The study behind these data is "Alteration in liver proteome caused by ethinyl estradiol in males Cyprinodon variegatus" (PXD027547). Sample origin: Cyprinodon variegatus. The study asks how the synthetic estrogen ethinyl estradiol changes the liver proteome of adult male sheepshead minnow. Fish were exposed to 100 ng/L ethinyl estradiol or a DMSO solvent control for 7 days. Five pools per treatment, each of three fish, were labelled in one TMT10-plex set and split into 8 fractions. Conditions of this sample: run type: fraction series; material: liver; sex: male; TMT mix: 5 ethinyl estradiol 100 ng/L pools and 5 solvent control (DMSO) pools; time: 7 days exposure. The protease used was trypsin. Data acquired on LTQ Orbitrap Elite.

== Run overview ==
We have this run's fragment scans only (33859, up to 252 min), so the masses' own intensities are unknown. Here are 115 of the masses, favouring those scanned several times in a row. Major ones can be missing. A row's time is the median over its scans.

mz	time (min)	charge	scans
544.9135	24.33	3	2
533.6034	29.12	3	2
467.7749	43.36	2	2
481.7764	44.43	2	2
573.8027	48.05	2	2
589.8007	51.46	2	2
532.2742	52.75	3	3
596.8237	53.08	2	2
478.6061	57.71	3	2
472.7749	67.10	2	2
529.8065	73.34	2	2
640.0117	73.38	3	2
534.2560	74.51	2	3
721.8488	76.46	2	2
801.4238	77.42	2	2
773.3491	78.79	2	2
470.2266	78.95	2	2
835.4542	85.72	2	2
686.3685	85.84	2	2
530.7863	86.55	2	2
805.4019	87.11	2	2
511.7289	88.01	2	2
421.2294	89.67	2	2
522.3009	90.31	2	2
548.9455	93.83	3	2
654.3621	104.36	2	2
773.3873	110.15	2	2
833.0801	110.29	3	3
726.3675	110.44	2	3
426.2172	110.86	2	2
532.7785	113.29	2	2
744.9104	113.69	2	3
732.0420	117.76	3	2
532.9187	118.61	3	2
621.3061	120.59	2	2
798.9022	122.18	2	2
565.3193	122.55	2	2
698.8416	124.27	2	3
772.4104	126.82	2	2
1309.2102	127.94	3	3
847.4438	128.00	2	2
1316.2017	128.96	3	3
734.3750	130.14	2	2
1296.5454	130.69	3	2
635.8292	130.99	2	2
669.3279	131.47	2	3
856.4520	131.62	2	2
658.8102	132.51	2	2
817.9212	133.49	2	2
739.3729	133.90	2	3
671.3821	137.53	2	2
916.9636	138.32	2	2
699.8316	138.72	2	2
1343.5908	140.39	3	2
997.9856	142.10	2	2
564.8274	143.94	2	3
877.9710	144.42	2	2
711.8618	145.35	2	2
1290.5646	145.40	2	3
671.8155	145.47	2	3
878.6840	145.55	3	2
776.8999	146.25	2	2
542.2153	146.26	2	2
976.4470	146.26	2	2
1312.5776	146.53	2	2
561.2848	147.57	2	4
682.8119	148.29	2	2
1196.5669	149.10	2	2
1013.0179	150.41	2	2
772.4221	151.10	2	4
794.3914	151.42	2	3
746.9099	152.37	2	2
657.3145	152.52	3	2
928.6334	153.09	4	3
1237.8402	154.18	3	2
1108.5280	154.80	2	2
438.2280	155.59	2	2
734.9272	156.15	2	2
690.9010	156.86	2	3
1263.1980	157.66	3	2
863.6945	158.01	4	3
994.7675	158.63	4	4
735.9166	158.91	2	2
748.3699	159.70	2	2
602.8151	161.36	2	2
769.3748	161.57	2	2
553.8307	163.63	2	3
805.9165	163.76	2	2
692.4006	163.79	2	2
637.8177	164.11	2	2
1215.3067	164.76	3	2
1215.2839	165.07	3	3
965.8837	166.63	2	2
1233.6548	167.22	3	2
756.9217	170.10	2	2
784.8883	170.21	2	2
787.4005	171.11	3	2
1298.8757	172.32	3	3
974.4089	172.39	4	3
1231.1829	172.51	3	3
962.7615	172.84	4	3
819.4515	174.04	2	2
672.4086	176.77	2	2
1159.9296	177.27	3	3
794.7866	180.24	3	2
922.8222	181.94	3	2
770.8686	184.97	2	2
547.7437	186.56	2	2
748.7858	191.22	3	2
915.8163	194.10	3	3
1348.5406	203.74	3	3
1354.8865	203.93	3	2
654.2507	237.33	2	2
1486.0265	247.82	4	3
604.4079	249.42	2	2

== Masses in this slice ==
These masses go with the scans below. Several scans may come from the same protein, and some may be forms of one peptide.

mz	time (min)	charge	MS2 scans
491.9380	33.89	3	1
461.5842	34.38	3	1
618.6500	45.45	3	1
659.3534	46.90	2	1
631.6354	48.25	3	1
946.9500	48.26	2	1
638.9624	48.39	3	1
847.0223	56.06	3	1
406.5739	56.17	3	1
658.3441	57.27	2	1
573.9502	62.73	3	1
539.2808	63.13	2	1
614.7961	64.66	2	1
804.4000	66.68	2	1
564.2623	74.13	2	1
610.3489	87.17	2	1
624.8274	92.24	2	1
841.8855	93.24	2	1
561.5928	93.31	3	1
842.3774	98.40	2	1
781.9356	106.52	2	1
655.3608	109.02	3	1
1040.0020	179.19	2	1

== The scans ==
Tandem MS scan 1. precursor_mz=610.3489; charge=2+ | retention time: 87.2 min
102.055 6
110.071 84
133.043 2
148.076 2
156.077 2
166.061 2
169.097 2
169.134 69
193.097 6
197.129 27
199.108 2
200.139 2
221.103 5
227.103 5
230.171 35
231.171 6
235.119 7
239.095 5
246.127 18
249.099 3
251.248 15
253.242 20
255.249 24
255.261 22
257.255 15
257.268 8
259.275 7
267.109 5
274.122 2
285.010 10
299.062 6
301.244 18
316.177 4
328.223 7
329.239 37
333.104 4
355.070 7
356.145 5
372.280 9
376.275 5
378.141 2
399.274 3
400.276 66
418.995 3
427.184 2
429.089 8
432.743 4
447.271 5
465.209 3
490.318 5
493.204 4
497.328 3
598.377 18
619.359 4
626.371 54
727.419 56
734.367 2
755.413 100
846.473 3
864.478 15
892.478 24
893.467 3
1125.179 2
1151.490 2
Fragment assignments:
m/z 102.055: imm E
m/z 110.071: imm H
m/z 169.097: internal AP
m/z 169.134: internal PV-CO
m/z 197.129: internal PV
m/z 199.108: internal PE-CO
m/z 227.103: internal PE
m/z 230.171: whole tag
m/z 231.171: y2
m/z 235.119: internal HP
m/z 249.099: internal EH-H2O
m/z 267.109: internal EH
m/z 301.244: a1
m/z 328.223: y3
m/z 329.239: b1
m/z 356.145: internal PEE
m/z 372.280: a2
m/z 400.276: b2
m/z 427.184: internal APEE
m/z 447.271: y4-H2O
m/z 493.204: internal PEEH
m/z 497.328: b3
m/z 598.377: a4
m/z 626.371: b4
m/z 727.419: a5
m/z 755.413: b5
m/z 864.478: a6
m/z 892.478: b6
Candidate peptides: {"[+229.1629]-VAPEEHPVL": "99%"}

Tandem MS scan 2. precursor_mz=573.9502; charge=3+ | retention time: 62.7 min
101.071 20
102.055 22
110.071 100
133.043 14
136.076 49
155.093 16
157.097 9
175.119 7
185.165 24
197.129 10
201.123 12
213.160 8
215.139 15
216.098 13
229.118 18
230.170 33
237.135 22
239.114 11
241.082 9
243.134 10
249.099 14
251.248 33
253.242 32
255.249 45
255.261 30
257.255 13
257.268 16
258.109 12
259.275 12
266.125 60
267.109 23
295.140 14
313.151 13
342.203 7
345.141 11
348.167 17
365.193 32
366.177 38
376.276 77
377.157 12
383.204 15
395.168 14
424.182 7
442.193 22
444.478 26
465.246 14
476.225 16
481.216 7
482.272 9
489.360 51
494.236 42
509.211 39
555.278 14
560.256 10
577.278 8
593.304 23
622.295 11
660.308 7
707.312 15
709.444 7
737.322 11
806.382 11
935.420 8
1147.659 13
Fragment assignments:
m/z 101.071: imm Q
m/z 102.055: imm E
m/z 110.071: imm H
m/z 133.043: imm C(cam)
m/z 136.076: imm Y
m/z 230.170: whole tag
m/z 239.114: a2
m/z 249.099: b2-H2O
m/z 267.109: b2
m/z 376.276: y1
m/z 377.157: b3-H2O
m/z 395.168: b3
m/z 481.216: a4
m/z 489.360: y2
m/z 509.211: b4
m/z 622.295: b5
m/z 709.444: y4
m/z 737.322: b6
Candidate peptides: {"HEQNIDC[+57.0215]GGGYIK[+229.1629]": "99%"}

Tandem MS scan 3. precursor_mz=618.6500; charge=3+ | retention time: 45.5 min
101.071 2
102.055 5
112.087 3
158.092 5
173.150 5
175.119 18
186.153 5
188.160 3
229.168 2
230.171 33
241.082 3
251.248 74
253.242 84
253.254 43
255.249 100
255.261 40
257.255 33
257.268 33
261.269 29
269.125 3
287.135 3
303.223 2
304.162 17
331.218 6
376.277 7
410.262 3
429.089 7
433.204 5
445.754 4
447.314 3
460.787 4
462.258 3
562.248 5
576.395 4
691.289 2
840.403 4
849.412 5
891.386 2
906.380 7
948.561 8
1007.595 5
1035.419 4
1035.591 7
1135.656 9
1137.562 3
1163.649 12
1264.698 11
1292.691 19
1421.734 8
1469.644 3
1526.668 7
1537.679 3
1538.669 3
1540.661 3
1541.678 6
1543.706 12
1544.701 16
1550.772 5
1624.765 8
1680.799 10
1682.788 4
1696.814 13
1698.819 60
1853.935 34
Fragment assignments:
m/z 101.071: imm Q
m/z 102.055: imm E
m/z 112.087: imm R-NH3
m/z 158.092: y1-NH3
m/z 175.119: y1
m/z 230.171: whole tag
m/z 287.135: y2-NH3
m/z 303.223: a1
m/z 304.162: y2
m/z 331.218: b1
m/z 410.262: b3++
m/z 433.204: y3
m/z 462.258: b2
m/z 562.248: y4
m/z 691.289: y5
m/z 906.380: y7
m/z 948.561: b4
m/z 1007.595: a5
m/z 1035.419: y8
m/z 1035.591: b5
m/z 1135.656: a6
m/z 1163.649: b6
m/z 1264.698: a7
m/z 1292.691: b7
m/z 1421.734: b8
m/z 1550.772: b9
m/z 1853.935: p
Candidate peptides: {"[+229.1629]-TMK[+229.1629]ESQEEEER": "99%"}

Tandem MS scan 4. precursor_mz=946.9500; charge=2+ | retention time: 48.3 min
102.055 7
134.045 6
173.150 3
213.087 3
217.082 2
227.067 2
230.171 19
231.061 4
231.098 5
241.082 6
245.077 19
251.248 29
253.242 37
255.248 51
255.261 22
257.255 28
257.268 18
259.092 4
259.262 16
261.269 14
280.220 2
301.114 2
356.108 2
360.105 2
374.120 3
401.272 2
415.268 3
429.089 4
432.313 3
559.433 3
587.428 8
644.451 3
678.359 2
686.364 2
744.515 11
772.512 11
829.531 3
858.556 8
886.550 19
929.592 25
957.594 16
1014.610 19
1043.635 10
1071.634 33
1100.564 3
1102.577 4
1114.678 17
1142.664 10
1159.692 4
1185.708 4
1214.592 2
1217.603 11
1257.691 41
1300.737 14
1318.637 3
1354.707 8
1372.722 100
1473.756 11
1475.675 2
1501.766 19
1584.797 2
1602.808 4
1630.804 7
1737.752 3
Fragment assignments:
m/z 102.055: imm E
m/z 134.045: y1
m/z 230.171: whole tag
m/z 231.061: internal DD
m/z 231.098: internal EE-CO
m/z 241.082: internal EE-H2O
m/z 245.077: y2-H2O
m/z 259.092: internal EE
m/z 301.114: internal GGAD
m/z 360.105: internal DDE
m/z 374.120: y3-H2O
m/z 559.433: a1
m/z 587.428: b1
m/z 644.451: b2
m/z 678.359: b11-NH3++
m/z 744.515: a3
m/z 772.512: b3
m/z 829.531: b4
m/z 858.556: a5
m/z 886.550: b5
m/z 929.592: a6
m/z 957.594: b6
m/z 1014.610: b7
m/z 1043.635: a8
m/z 1071.634: b8
m/z 1114.678: a9
m/z 1142.664: b9
m/z 1257.691: b10
m/z 1354.707: b11-H2O
m/z 1372.722: b11
m/z 1501.766: b12
m/z 1602.808: a13
m/z 1630.804: b13
Candidate peptides: {"[+229.1629]-K[+229.1629]GQGGAGGADDEEED": "99%"}

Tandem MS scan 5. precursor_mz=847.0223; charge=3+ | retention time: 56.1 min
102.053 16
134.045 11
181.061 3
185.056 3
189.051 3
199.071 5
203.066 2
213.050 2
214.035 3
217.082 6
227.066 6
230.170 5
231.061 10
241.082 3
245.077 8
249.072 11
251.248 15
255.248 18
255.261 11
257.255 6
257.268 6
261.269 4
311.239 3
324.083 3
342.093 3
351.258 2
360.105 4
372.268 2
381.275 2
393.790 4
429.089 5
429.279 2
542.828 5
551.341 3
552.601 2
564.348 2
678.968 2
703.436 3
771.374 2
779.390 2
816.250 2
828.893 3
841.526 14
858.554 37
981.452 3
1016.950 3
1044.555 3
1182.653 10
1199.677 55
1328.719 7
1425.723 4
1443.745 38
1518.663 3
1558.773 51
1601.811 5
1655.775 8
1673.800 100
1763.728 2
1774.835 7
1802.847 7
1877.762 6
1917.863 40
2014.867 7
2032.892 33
Fragment assignments:
m/z 102.053: imm E
m/z 134.045: y1
m/z 217.082: internal ED-CO
m/z 227.066: internal ED-H2O
m/z 230.170: whole tag
m/z 231.061: y2-H2O
m/z 245.077: internal ED
m/z 249.072: y2
m/z 360.105: y3-H2O
m/z 372.268: b2++
m/z 542.828: b5++
m/z 771.374: b9-NH3++
m/z 828.893: b10-NH3++
m/z 841.526: b3-NH3
m/z 858.554: b3
m/z 1016.950: b13++
m/z 1182.653: b6-NH3
m/z 1199.677: b6
m/z 1328.719: b7
m/z 1425.723: b8-H2O
m/z 1443.745: b8
m/z 1558.773: b9
m/z 1655.775: b10-H2O
m/z 1673.800: b10
m/z 1802.847: b11
m/z 1917.863: b12
m/z 2032.892: b13
Candidate peptides: {"[+229.1629]-K[+229.1629]RDPEDEDDDEDDEEDD": "99%"}

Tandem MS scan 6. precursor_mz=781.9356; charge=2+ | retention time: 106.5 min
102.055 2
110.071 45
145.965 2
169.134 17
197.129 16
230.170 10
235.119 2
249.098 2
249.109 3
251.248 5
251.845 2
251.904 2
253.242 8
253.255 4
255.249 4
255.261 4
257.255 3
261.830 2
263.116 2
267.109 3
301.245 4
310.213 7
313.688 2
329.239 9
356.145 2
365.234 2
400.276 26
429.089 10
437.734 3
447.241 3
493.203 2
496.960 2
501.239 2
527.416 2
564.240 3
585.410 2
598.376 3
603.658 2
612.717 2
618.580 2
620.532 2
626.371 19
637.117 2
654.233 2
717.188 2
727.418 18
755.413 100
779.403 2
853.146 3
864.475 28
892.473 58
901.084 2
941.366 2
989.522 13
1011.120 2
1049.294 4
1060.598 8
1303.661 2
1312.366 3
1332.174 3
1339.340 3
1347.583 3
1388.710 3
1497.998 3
Against scan 1, the neutral mass is about 343.17 Da heavier. The peaks in common include scan 1's b1, b2, b4, b5 and b6.
Fragment assignments:
m/z 102.055: imm E
m/z 110.071: imm H
m/z 169.134: internal PV-CO
m/z 197.129: internal PV
m/z 230.170: whole tag
m/z 235.119: internal HP
m/z 249.098: internal EH-H2O
m/z 249.109: y2
m/z 267.109: internal EH
m/z 301.245: a1
m/z 310.213: internal PVL
m/z 329.239: b1
m/z 356.145: internal PEE
m/z 400.276: b2
m/z 437.734: b6-H2O++
m/z 493.203: internal PEEH
m/z 598.376: a4
m/z 626.371: b4
m/z 727.418: a5
m/z 755.413: b5
m/z 864.475: a6
m/z 892.473: b6
m/z 989.522: b7
Candidate peptides: {"[+229.1629]-VAPEEHPVLLTE": "95%"}

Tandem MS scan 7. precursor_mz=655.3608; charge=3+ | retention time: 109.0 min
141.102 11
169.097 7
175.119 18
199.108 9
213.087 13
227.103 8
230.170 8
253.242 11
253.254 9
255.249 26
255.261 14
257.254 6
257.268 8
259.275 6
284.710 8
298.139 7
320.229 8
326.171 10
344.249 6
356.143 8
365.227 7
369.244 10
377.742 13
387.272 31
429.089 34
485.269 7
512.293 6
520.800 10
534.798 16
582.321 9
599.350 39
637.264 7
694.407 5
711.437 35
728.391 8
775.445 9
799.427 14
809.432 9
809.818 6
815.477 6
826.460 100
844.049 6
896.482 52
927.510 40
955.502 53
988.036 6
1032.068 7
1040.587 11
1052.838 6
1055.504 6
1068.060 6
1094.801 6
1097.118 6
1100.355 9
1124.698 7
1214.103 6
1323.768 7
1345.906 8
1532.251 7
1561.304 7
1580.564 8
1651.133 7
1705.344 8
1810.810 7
Fragment assignments:
m/z 141.102: internal PA-CO
m/z 169.097: internal PA
m/z 175.119: y1
m/z 199.108: internal EP-CO
m/z 213.087: internal PD
m/z 227.103: internal EP
m/z 230.170: whole tag
m/z 298.139: internal PAE
m/z 326.171: internal PLD
m/z 387.272: y3
m/z 485.269: y4-NH3
m/z 534.798: b7++
m/z 582.321: y5-NH3
m/z 599.350: y5
m/z 694.407: b4-NH3
m/z 711.437: b4
m/z 728.391: y6
m/z 799.427: y7
m/z 809.432: b5-NH3
m/z 826.460: b5
m/z 896.482: y8
m/z 927.510: a6
m/z 955.502: b6
Candidate peptides: {"[+229.1629]-RPLDDELPAEPDLVR": "99%"}

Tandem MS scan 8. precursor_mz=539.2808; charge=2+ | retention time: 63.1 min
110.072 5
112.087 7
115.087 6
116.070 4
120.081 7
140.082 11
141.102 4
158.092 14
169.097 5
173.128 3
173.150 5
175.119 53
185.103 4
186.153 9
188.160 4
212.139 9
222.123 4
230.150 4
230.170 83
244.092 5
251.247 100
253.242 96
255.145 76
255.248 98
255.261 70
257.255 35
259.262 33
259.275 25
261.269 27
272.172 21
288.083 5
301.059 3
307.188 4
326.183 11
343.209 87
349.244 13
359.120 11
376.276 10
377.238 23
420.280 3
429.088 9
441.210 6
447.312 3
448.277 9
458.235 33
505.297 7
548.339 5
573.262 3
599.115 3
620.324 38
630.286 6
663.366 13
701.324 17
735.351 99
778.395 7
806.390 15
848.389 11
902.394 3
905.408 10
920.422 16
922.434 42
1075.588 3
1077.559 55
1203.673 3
Fragment assignments:
m/z 112.087: imm R-NH3
m/z 120.081: imm F
m/z 158.092: y1-NH3
m/z 175.119: y1
m/z 230.170: whole tag
m/z 244.092: internal AGD
m/z 255.145: y2-NH3
m/z 272.172: y2
m/z 288.083: internal GDD
m/z 326.183: y3-NH3
m/z 343.209: y3
m/z 349.244: a1
m/z 359.120: internal AGDD
m/z 377.238: b1
m/z 420.280: a2
m/z 441.210: y4-NH3
m/z 448.277: b2
m/z 458.235: y4
m/z 505.297: b3
m/z 573.262: y5
m/z 620.324: b4
m/z 630.286: y6
m/z 701.324: y7
m/z 735.351: b5
m/z 778.395: a6
m/z 806.390: b6
m/z 1077.559: p
Candidate peptides: {"[+229.1629]-FAGDDAPR": "99%"}

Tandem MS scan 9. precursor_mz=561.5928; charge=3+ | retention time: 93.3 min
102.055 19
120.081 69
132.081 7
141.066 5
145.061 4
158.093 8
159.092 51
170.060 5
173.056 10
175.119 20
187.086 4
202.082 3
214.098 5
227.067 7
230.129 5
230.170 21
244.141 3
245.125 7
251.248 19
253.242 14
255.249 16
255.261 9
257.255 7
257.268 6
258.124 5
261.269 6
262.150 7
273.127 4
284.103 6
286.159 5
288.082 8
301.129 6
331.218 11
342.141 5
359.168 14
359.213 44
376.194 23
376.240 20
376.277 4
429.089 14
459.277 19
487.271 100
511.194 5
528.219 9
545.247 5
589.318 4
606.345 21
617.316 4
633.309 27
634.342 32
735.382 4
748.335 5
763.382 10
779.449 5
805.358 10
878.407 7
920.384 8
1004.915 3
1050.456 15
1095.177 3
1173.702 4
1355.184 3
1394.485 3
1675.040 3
Fragment assignments:
m/z 102.055: imm E
m/z 120.081: imm F
m/z 145.061: internal DG-CO
m/z 158.093: y1-NH3
m/z 159.092: imm W
m/z 173.056: internal DG
m/z 175.119: y1
m/z 202.082: internal NS
m/z 230.129: internal AW-CO
m/z 230.170: whole tag
m/z 244.141: y2-H2O
m/z 245.125: y2-NH3
m/z 258.124: internal AW
m/z 262.150: y2
m/z 273.127: y4-NH3++
m/z 288.082: internal DGD
m/z 301.129: internal WN
m/z 331.218: a1
m/z 359.168: y3-NH3
m/z 359.213: b1
m/z 376.194: y3
m/z 459.277: a2
m/z 487.271: b2
m/z 545.247: y4-NH3
m/z 606.345: a3
m/z 617.316: b3-NH3
m/z 633.309: y5
m/z 634.342: b3
m/z 735.382: a4
m/z 748.335: y6
m/z 763.382: b4
m/z 805.358: y7
m/z 878.407: b5
m/z 920.384: y8
m/z 1050.456: b7
Candidate peptides: {"[+229.1629]-EQFEDGDAWNSR": "99%"}

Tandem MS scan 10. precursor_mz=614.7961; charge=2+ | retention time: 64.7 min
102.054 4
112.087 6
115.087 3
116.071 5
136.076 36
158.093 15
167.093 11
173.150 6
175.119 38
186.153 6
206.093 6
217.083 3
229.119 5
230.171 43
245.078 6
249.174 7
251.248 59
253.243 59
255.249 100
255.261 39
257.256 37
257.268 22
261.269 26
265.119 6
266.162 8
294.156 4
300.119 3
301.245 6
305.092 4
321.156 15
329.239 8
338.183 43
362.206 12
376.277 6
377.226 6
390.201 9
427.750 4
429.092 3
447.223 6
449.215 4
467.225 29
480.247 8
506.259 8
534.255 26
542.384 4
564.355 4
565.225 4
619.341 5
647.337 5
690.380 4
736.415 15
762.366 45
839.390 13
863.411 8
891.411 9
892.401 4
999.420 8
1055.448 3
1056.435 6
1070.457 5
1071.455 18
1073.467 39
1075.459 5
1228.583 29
Fragment assignments:
m/z 102.054: imm E
m/z 112.087: imm R-NH3
m/z 136.076: imm Y
m/z 158.093: y1-NH3
m/z 175.119: y1
m/z 230.171: whole tag
m/z 321.156: y2-NH3
m/z 338.183: y2
m/z 362.206: a1
m/z 390.201: b1
m/z 447.223: b2
m/z 449.215: y3-H2O
m/z 467.225: y3
m/z 506.259: a3
m/z 534.255: b3
m/z 565.225: y4-NH3
m/z 619.341: a4
m/z 647.337: b4
m/z 762.366: b5
m/z 839.390: y7
m/z 863.411: a6
m/z 891.411: b6
m/z 1228.583: p
Candidate peptides: {"[+229.1629]-C[+57.0215]GSIDEYR": "99%"}

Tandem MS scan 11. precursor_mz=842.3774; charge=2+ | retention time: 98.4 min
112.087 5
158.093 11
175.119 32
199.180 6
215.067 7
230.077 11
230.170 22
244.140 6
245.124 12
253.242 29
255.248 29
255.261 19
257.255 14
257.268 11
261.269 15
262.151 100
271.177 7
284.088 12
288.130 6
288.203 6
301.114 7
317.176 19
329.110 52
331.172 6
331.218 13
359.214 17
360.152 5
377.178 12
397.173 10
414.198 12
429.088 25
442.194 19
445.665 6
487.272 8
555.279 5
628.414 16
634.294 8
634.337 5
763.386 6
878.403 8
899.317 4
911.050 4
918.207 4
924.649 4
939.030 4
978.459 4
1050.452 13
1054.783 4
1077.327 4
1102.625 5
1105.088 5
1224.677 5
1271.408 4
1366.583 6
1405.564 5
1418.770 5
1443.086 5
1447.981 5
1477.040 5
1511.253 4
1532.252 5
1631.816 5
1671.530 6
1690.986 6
Compared with scan 9, the neutral mass is about 0.98 Da heavier. The peaks in common include scan 9's b1, b2, b3, b4, b5, b7, y1 and y2. Moved by the same mass: that scan's y3 to 377.178, y5 to 634.294.
Fragment assignments:
m/z 112.087: imm R-NH3
m/z 158.093: y1-NH3
m/z 175.119: y1
m/z 230.170: whole tag
m/z 244.140: y2-H2O
m/z 245.124: y2-NH3
m/z 262.151: y2
m/z 331.218: a1
m/z 359.214: b1
m/z 360.152: y3-NH3
m/z 377.178: y3
m/z 487.272: b2
m/z 634.294: y5
m/z 634.337: b3
m/z 763.386: b4
m/z 878.403: b5
m/z 1050.452: b7
m/z 1405.564: b10-NH3
Candidate peptides: {"[+229.1629]-EQFEDGDAWN[+0.9840]SR": "99%"}

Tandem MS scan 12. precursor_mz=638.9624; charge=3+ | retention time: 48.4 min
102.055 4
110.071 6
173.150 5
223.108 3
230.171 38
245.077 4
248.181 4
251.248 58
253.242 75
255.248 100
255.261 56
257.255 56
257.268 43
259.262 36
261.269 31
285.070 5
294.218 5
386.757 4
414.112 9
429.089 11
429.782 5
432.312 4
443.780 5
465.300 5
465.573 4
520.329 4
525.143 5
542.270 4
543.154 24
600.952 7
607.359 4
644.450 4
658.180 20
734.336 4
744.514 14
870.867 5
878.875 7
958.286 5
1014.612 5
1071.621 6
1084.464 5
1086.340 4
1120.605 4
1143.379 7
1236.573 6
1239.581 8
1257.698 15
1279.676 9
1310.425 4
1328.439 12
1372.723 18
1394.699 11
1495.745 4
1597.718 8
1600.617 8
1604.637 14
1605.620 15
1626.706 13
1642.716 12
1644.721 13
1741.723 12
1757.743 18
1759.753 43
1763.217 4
Compared with scan 4, the neutral mass is about 21.98 Da heavier. The peaks in common include scan 4's b2, b7, b8, b10 and b11.
Fragment assignments:
m/z 102.055: imm E
m/z 230.171: whole tag
m/z 285.070: y2
m/z 294.218: b1++
m/z 386.757: b3++
m/z 414.112: y3
m/z 443.780: b5++
m/z 525.143: y4-H2O
m/z 543.154: y4
m/z 644.450: b2
m/z 658.180: y5
m/z 744.514: a3
m/z 958.286: y9
m/z 1014.612: b7
m/z 1071.621: b8
m/z 1086.340: y11
m/z 1143.379: y12
m/z 1257.698: b10
m/z 1310.425: y14-H2O
m/z 1328.439: y14
m/z 1372.723: b11
Candidate peptides: {"[+229.1629]-K[+229.1629]GQGGAGGADDEEED, carrying a sodium ion in place of a proton (+21.982 Da) at an undetermined site": "90%"}

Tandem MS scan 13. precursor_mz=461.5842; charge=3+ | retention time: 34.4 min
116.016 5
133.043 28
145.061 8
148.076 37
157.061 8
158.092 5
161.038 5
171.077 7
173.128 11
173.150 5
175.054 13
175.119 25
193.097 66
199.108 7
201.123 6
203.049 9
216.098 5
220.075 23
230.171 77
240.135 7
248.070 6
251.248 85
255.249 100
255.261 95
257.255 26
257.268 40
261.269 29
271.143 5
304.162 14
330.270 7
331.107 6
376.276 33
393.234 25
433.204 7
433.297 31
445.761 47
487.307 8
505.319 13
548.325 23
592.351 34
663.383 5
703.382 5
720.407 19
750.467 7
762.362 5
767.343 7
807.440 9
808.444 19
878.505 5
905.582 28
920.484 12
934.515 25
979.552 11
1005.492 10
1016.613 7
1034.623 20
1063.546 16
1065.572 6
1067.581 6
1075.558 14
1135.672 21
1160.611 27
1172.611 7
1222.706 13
Fragment assignments:
m/z 133.043: a1
m/z 220.075: a2
m/z 230.171: whole tag
m/z 248.070: b2
m/z 331.107: b3-H2O
m/z 376.276: y1
m/z 433.297: y2
m/z 548.325: y3
m/z 905.582: y4
m/z 1016.613: y5-H2O
m/z 1034.623: y5
m/z 1135.672: y6
m/z 1222.706: y7
Candidate peptides: {"C[+57.0215]STEK[+229.1629]DGK[+229.1629]": "99%"}

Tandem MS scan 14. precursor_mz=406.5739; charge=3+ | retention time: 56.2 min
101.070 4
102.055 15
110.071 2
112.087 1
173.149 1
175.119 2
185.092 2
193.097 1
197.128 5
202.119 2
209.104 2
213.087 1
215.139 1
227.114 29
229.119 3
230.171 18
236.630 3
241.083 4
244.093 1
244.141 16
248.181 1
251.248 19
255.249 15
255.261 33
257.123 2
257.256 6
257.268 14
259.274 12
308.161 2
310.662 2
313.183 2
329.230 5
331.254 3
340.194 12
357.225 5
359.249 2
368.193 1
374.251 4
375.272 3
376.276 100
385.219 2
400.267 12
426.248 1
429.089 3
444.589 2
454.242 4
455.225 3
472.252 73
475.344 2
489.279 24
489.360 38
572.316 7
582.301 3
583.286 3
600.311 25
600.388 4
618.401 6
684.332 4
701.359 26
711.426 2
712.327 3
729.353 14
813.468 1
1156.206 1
Fragment assignments:
m/z 101.070: imm Q
m/z 102.055: imm E
m/z 112.087: imm R-NH3
m/z 227.114: b2-NH3
m/z 229.119: internal LD
m/z 230.171: whole tag
m/z 236.630: b4++
m/z 244.093: internal DQ
m/z 244.141: b2
m/z 329.230: a3
m/z 340.194: b3-NH3
m/z 357.225: b3
m/z 359.249: y1-NH3
m/z 376.276: y1
m/z 385.219: internal RLD
m/z 454.242: b4-H2O
m/z 455.225: b4-NH3
m/z 472.252: b4
m/z 489.360: y2
m/z 572.316: a5
m/z 582.301: b5-H2O
m/z 583.286: b5-NH3
m/z 600.311: b5
m/z 600.388: y3-H2O
m/z 618.401: y3
m/z 701.359: a6
m/z 712.327: b6-NH3
m/z 729.353: b6
Candidate peptides: {"SRLDQELK[+229.1629]": "99%"}

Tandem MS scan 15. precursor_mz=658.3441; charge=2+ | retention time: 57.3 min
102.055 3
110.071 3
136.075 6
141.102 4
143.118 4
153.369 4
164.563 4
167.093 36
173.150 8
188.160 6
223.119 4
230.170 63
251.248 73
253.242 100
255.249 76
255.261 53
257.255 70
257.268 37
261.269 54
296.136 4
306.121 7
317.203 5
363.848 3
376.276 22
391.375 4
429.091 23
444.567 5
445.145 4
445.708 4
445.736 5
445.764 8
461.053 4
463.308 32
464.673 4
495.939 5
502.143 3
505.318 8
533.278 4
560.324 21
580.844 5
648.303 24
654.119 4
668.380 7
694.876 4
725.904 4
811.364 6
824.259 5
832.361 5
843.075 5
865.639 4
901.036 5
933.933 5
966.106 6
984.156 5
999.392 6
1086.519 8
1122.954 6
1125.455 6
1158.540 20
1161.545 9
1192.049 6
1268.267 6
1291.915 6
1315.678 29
Fragment assignments:
m/z 102.055: imm E
m/z 136.075: imm Y
m/z 230.170: whole tag
m/z 317.203: b1
m/z 376.276: y1
m/z 505.318: y2
m/z 533.278: b3
m/z 648.303: b4
m/z 668.380: y3
m/z 811.364: b5
m/z 1315.678: p
Candidate peptides: {"[+229.1629]-SSEDYEK[+229.1629]": "45%", "anything else": "55%"}

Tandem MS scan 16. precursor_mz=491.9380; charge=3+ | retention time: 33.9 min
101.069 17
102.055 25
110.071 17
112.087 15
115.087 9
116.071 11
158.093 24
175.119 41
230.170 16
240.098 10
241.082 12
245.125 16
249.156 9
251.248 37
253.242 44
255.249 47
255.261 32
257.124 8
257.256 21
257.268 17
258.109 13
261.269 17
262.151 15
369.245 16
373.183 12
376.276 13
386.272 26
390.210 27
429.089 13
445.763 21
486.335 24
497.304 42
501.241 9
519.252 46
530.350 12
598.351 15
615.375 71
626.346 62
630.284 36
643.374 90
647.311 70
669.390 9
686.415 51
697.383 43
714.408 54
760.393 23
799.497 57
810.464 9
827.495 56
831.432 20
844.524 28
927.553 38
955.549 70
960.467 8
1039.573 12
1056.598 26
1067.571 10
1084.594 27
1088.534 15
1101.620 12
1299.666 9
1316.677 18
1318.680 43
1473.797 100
Fragment assignments:
m/z 102.055: imm E
m/z 112.087: imm R-NH3
m/z 158.093: y1-NH3
m/z 175.119: y1
m/z 230.170: whole tag
m/z 240.098: internal QE-H2O
m/z 245.125: y2-NH3
m/z 249.156: b2-NH3++
m/z 258.109: internal QE
m/z 262.151: y2
m/z 373.183: y3-NH3
m/z 386.272: b1
m/z 390.210: y3
m/z 486.335: a2
m/z 497.304: b2-NH3
m/z 501.241: y4-H2O
m/z 519.252: y4
m/z 615.375: a3
m/z 626.346: b3-NH3
m/z 630.284: y5-NH3
m/z 643.374: b3
m/z 647.311: y5
m/z 686.415: a4
m/z 697.383: b4-NH3
m/z 714.408: b4
m/z 760.393: y6
m/z 799.497: a5
m/z 810.464: b5-NH3
m/z 827.495: b5
m/z 831.432: y7
m/z 927.553: a6
m/z 955.549: b6
m/z 960.467: y8
m/z 1056.598: a7
m/z 1067.571: b7-NH3
m/z 1084.594: b7
m/z 1088.534: y9
m/z 1473.797: p
Candidate peptides: {"[+229.1629]-RQEALQEQSR": "99%"}

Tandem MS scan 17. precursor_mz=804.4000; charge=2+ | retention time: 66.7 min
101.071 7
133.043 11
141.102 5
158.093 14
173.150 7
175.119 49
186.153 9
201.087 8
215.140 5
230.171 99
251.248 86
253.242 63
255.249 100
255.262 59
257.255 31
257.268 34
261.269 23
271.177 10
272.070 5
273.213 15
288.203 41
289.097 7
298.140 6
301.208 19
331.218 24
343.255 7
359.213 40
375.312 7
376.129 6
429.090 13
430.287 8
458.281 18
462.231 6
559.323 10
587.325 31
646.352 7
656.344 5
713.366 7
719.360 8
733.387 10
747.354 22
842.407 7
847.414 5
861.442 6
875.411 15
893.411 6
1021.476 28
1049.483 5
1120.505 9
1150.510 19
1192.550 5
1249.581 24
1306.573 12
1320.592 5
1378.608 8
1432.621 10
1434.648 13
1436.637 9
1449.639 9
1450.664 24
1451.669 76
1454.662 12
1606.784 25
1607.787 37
Fragment assignments:
m/z 101.071: imm Q
m/z 133.043: imm C(cam)
m/z 158.093: y1-NH3
m/z 175.119: y1
m/z 230.171: whole tag
m/z 271.177: y2-NH3
m/z 288.203: y2
m/z 331.218: a1
m/z 359.213: b1
m/z 376.129: internal C[+57.0215]QS
m/z 430.287: a2
m/z 458.281: b2
m/z 559.323: y5
m/z 587.325: b3
m/z 646.352: y6
m/z 719.360: a4
m/z 733.387: y7
m/z 747.354: b4
m/z 847.414: a5
m/z 861.442: y8
m/z 875.411: b5
m/z 1021.476: y9
m/z 1049.483: b7
m/z 1120.505: b8
m/z 1150.510: y10
m/z 1249.581: y11
m/z 1320.592: b10
m/z 1607.787: p
Candidate peptides: {"[+229.1629]-EVEC[+57.0215]QSSAAELR": "99%"}

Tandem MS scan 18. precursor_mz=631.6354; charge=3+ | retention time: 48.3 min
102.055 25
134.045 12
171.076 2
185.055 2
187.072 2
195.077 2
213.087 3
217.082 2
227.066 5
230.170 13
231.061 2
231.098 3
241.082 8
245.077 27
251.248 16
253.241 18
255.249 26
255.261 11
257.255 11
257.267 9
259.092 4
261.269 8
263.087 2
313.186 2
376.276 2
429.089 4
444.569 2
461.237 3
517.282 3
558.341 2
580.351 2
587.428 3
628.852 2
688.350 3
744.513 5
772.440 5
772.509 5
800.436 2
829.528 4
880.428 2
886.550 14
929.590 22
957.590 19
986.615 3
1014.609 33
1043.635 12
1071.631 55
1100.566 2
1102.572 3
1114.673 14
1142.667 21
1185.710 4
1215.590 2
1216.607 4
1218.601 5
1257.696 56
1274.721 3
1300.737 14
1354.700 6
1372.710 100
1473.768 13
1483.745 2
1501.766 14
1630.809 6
The same neutral mass as scan 4, in a different charge state and at about the same time. Shared peaks include that scan's b7, b8, b9, b10, b11, b12, b13 and y1.
Fragment assignments:
m/z 102.055: imm E
m/z 134.045: y1
m/z 187.072: internal AD
m/z 230.170: whole tag
m/z 231.061: internal DD
m/z 231.098: internal EE-CO
m/z 241.082: internal EE-H2O
m/z 245.077: y2-H2O
m/z 259.092: internal EE
m/z 263.087: y2
m/z 587.428: b1
m/z 744.513: a3
m/z 772.509: b3
m/z 829.528: b4
m/z 880.428: b14++
m/z 886.550: b5
m/z 929.590: a6
m/z 957.590: b6
m/z 986.615: a7
m/z 1014.609: b7
m/z 1043.635: a8
m/z 1071.631: b8
m/z 1114.673: a9
m/z 1142.667: b9
m/z 1257.696: b10
m/z 1354.700: b11-H2O
m/z 1372.710: b11
m/z 1473.768: a12
m/z 1483.745: b12-H2O
m/z 1501.766: b12
m/z 1630.809: b13
Candidate peptides: {"[+229.1629]-K[+229.1629]GQGGAGGADDEEED": "99%"}

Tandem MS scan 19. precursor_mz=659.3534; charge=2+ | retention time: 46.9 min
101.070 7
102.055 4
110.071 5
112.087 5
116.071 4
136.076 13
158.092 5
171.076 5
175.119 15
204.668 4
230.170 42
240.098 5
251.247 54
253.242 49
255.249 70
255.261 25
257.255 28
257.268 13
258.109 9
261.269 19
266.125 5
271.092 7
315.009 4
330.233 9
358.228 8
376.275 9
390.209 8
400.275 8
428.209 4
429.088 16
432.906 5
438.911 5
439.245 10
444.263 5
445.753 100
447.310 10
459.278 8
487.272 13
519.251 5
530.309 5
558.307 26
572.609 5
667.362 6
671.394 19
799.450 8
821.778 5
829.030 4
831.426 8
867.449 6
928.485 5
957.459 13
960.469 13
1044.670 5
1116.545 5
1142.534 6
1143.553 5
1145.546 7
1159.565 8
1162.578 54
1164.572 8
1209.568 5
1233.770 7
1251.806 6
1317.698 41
Compared with scan 16, the neutral mass is about 156.10 Da lighter. Recurring here: that scan's y1, y3, y4, y7 and y8. Shifted by that mass: that scan's b3 to 487.272 (b2 here), b4 to 558.307 (b3 here), b5 to 671.394 (b4 here), b6 to 799.450 (b5 here), b7 to 928.485 (b6 here).
Fragment assignments:
m/z 101.070: imm Q
m/z 102.055: imm E
m/z 112.087: imm R-NH3
m/z 158.092: y1-NH3
m/z 175.119: y1
m/z 230.170: whole tag
m/z 330.233: a1
m/z 358.228: b1
m/z 390.209: y3
m/z 459.278: a2
m/z 487.272: b2
m/z 519.251: y4
m/z 530.309: a3
m/z 558.307: b3
m/z 671.394: b4
m/z 799.450: b5
m/z 831.426: y7
m/z 928.485: b6
m/z 960.469: y8
m/z 1317.698: p
Candidate peptides: {"[+229.1629]-QEALQEQSR": "99%"}

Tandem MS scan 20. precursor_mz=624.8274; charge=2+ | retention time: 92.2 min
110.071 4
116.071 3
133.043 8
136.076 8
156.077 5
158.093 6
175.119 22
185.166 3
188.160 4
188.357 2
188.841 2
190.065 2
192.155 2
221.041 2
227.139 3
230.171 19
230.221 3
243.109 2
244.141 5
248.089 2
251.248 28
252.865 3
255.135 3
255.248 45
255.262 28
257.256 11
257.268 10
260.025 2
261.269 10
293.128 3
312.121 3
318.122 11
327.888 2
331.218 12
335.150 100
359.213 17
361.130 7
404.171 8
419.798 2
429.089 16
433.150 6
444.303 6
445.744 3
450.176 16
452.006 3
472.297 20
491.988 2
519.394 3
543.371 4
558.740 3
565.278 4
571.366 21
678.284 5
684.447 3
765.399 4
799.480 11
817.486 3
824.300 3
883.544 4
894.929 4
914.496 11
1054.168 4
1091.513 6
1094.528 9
Fragment assignments:
m/z 133.043: imm C(cam)
m/z 158.093: y1-NH3
m/z 175.119: y1
m/z 230.171: whole tag
m/z 318.122: y2-NH3
m/z 331.218: a1
m/z 335.150: y2
m/z 359.213: b1
m/z 433.150: y3-NH3
m/z 444.303: a2
m/z 450.176: y3
m/z 472.297: b2
m/z 543.371: a3
m/z 571.366: b3
m/z 678.284: y5
m/z 684.447: b4
m/z 799.480: b5
m/z 914.496: b6
Candidate peptides: {"[+229.1629]-ELVLDN[+0.9840]C[+57.0215]R": "99%"}

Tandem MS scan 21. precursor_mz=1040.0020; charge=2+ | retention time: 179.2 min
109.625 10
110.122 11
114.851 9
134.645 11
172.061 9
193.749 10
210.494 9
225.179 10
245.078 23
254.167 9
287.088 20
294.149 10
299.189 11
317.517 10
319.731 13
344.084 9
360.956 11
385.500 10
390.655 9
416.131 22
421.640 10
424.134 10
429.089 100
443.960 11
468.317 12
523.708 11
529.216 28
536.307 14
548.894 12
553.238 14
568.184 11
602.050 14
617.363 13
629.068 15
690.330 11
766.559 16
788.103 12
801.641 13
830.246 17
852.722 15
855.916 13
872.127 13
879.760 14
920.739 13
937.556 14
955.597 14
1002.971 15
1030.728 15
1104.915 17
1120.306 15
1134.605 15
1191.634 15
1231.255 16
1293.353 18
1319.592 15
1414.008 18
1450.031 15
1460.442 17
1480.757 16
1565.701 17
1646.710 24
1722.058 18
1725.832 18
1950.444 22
Fragment assignments:
m/z 172.061: b1
m/z 287.088: b2
m/z 416.131: b3
m/z 529.216: b4
m/z 536.307: y2
Candidate peptides: {"[+42.0106]-EDEIAALVVDNGSGMC[+57.0215]K[+229.1629]": "90%"}

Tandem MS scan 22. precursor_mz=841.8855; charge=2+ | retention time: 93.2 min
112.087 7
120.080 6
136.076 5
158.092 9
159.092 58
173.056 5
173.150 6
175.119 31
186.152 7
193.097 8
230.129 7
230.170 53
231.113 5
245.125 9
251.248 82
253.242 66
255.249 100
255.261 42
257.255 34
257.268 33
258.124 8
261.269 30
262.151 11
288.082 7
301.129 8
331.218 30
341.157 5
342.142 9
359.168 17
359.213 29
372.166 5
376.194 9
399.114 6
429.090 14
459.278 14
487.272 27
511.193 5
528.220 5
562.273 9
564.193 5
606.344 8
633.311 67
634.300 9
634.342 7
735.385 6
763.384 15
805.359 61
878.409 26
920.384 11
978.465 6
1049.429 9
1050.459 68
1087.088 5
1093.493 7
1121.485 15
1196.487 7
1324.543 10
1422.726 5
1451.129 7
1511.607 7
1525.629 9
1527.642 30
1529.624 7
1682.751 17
The same neutral mass as scan 9, at another charge and at about the same time. The peaks in common include scan 9's b5, b7, y1, y2, y3, y5, y7 and y8.
Fragment assignments:
m/z 112.087: imm R-NH3
m/z 120.080: imm F
m/z 158.092: y1-NH3
m/z 159.092: imm W
m/z 173.056: internal DG
m/z 175.119: y1
m/z 230.129: internal AW-CO
m/z 230.170: whole tag
m/z 245.125: y2-NH3
m/z 258.124: internal AW
m/z 262.151: y2
m/z 288.082: internal DGD
m/z 301.129: internal WN
m/z 331.218: a1
m/z 359.168: y3-NH3
m/z 359.213: b1
m/z 372.166: internal AWN
m/z 376.194: y3
m/z 459.278: a2
m/z 487.272: b2
m/z 562.273: y4
m/z 606.344: a3
m/z 633.311: y5
m/z 634.342: b3
m/z 735.385: a4
m/z 763.384: b4
m/z 805.359: y7
m/z 878.409: b5
m/z 920.384: y8
m/z 1049.429: y9
m/z 1050.459: b7
m/z 1093.493: a8
m/z 1121.485: b8
m/z 1196.487: y10
m/z 1682.751: p
Candidate peptides: {"[+229.1629]-EQFEDGDAWNSR": "99%"}

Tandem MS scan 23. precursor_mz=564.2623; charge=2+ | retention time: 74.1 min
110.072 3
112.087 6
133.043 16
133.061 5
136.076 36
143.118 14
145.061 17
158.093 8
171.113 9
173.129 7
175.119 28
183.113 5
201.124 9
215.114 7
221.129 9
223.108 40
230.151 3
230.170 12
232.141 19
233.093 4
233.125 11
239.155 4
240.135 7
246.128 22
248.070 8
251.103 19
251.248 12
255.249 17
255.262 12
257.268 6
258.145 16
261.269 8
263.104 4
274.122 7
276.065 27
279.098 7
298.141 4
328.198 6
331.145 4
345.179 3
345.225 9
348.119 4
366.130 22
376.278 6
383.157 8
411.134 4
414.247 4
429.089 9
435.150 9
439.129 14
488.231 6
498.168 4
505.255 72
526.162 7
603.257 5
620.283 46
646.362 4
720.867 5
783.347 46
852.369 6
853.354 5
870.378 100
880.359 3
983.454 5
Fragment assignments:
m/z 112.087: imm R-NH3
m/z 133.043: imm C(cam)
m/z 136.076: imm Y
m/z 143.118: internal GL-CO
m/z 145.061: b2
m/z 158.093: y1-NH3
m/z 171.113: internal GL
m/z 173.129: internal LS-CO
m/z 175.119: y1
m/z 183.113: internal LS-H2O
m/z 201.124: internal LS
m/z 215.114: y2-NH3
m/z 223.108: internal SY-CO
m/z 230.151: a3
m/z 232.141: y2
m/z 233.093: internal SY-H2O
m/z 240.135: b3-H2O
m/z 246.128: internal C[+57.0215]I-CO
m/z 248.070: internal DC[+57.0215]-CO
m/z 251.103: internal SY
m/z 258.145: b3
m/z 274.122: internal C[+57.0215]I
m/z 276.065: internal DC[+57.0215]
m/z 279.098: internal YD
m/z 328.198: y3-NH3
m/z 331.145: internal C[+57.0215]IG
m/z 345.179: b4
m/z 345.225: y3
m/z 348.119: internal SYD-H2O
m/z 366.130: internal SYD
m/z 439.129: internal YDC[+57.0215]
m/z 488.231: y4-NH3
m/z 505.255: y4
m/z 526.162: internal SYDC[+57.0215]
m/z 603.257: y5-NH3
m/z 620.283: y5
m/z 783.347: y6
m/z 852.369: y7-H2O
m/z 853.354: y7-NH3
m/z 870.378: y7
Candidate peptides: {"SGLSYDC[+57.0215]IGR": "99%"}

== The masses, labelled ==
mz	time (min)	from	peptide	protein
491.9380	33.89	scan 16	[+229.1629]-RQEALQEQSR	CDK5 regulatory subunit associated protein 3 (A0A3Q2CX43)
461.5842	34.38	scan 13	C[+57.0215]STEK[+229.1629]DGK[+229.1629]	Histamine N-methyltransferase (A0A3Q2DCM0)
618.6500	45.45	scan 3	[+229.1629]-TMK[+229.1629]ESQEEEER	Calreticulin (A0A3Q2DK11)
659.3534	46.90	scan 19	[+229.1629]-QEALQEQSR	CDK5 regulatory subunit associated protein 3 (A0A3Q2CX43)
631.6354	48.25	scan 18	[+229.1629]-K[+229.1629]GQGGAGGADDEEED	Small ribosomal subunit protein uS4 (A0A3Q2FMP9)
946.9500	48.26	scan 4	[+229.1629]-K[+229.1629]GQGGAGGADDEEED	Small ribosomal subunit protein uS4 (A0A3Q2FMP9)
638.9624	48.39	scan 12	[+229.1629]-K[+229.1629]GQGGAGGADDEEED plus a sodium ion in place of a proton (+21.982 Da), site not determined	Small ribosomal subunit protein uS4 (A0A3Q2FMP9)
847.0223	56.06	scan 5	[+229.1629]-K[+229.1629]RDPEDEDDDEDDEEDD	Acidic leucine-rich nuclear phosphoprotein 32 family member (A0A3Q2FUR7)
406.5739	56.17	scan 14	SRLDQELK[+229.1629]	Small ribosomal subunit protein uS4 (A0A3Q2FMP9)
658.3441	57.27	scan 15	[+229.1629]-SSEDYEK[+229.1629] (only a guess)	Histamine N-methyltransferase (A0A3Q2DCM0), if the peptide is right
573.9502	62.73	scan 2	HEQNIDC[+57.0215]GGGYIK[+229.1629]	Calreticulin (A0A3Q2DK11)
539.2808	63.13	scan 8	[+229.1629]-FAGDDAPR	ACTG1
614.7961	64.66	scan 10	[+229.1629]-C[+57.0215]GSIDEYR	Histamine N-methyltransferase (A0A3Q2DCM0)
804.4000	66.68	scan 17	[+229.1629]-EVEC[+57.0215]QSSAAELR	CDK5 regulatory subunit associated protein 3 (A0A3Q2CX43)
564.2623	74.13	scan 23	SGLSYDC[+57.0215]IGR	Hydroxymethylglutaryl-CoA synthase (A0A3Q2EHD3)
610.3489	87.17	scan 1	[+229.1629]-VAPEEHPVL	ACTG1
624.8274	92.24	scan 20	[+229.1629]-ELVLDN[+0.9840]C[+57.0215]R	Acidic leucine-rich nuclear phosphoprotein 32 family member (A0A3Q2FUR7)
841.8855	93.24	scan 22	[+229.1629]-EQFEDGDAWNSR	Calreticulin (A0A3Q2DK11)
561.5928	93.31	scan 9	[+229.1629]-EQFEDGDAWNSR	Calreticulin (A0A3Q2DK11)
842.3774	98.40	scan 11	[+229.1629]-EQFEDGDAWN[+0.9840]SR	Calreticulin (A0A3Q2DK11)
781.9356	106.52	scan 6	[+229.1629]-VAPEEHPVLLTE	ACTG1
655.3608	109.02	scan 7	[+229.1629]-RPLDDELPAEPDLVR	Hydroxymethylglutaryl-CoA synthase (A0A3Q2EHD3)
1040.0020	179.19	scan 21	[+42.0106]-EDEIAALVVDNGSGMC[+57.0215]K[+229.1629]	ACTG1

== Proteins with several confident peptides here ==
- Scans 1, 6, 8 and 21: 4 peptides of Actin gamma 1 (ACTG1, A0A3Q2CCN4). These scans cover residues 2-18, 21-28 and 96-107 of its 375 residues.
- Scans 2, 3, 9, 11 and 22: 3 peptides of Calreticulin (A0A3Q2DK11). These scans cover residues 26-37, 100-112 and 357-367 of its 428 residues.
- Scans 4, 12, 14 and 18: 2 peptides of Small ribosomal subunit protein uS4 (A0A3Q2FMP9). These scans cover residues 23-30 and 180-194 of its 194 residues.
- Scans 5 and 20: 2 peptides of Acidic leucine-rich nuclear phosphoprotein 32 family member (A0A3Q2FUR7). These scans cover residues 21-28 and 248-264 of its 264 residues.
- Scans 7 and 23: 2 peptides of Hydroxymethylglutaryl-CoA synthase (A0A3Q2EHD3). These scans cover residues 119-128 and 509-523 of its 554 residues.
- Scans 10 and 13: 2 peptides of Histamine N-methyltransferase (A0A3Q2DCM0). These scans cover residues 192-199 and 270-277 of its 291 residues. Scan 15 may belong here too.
- Scans 16, 17 and 19: 3 peptides of CDK5 regulatory subunit associated protein 3 (A0A3Q2CX43). These scans cover residues 147-158 and 458-467 of its 557 residues.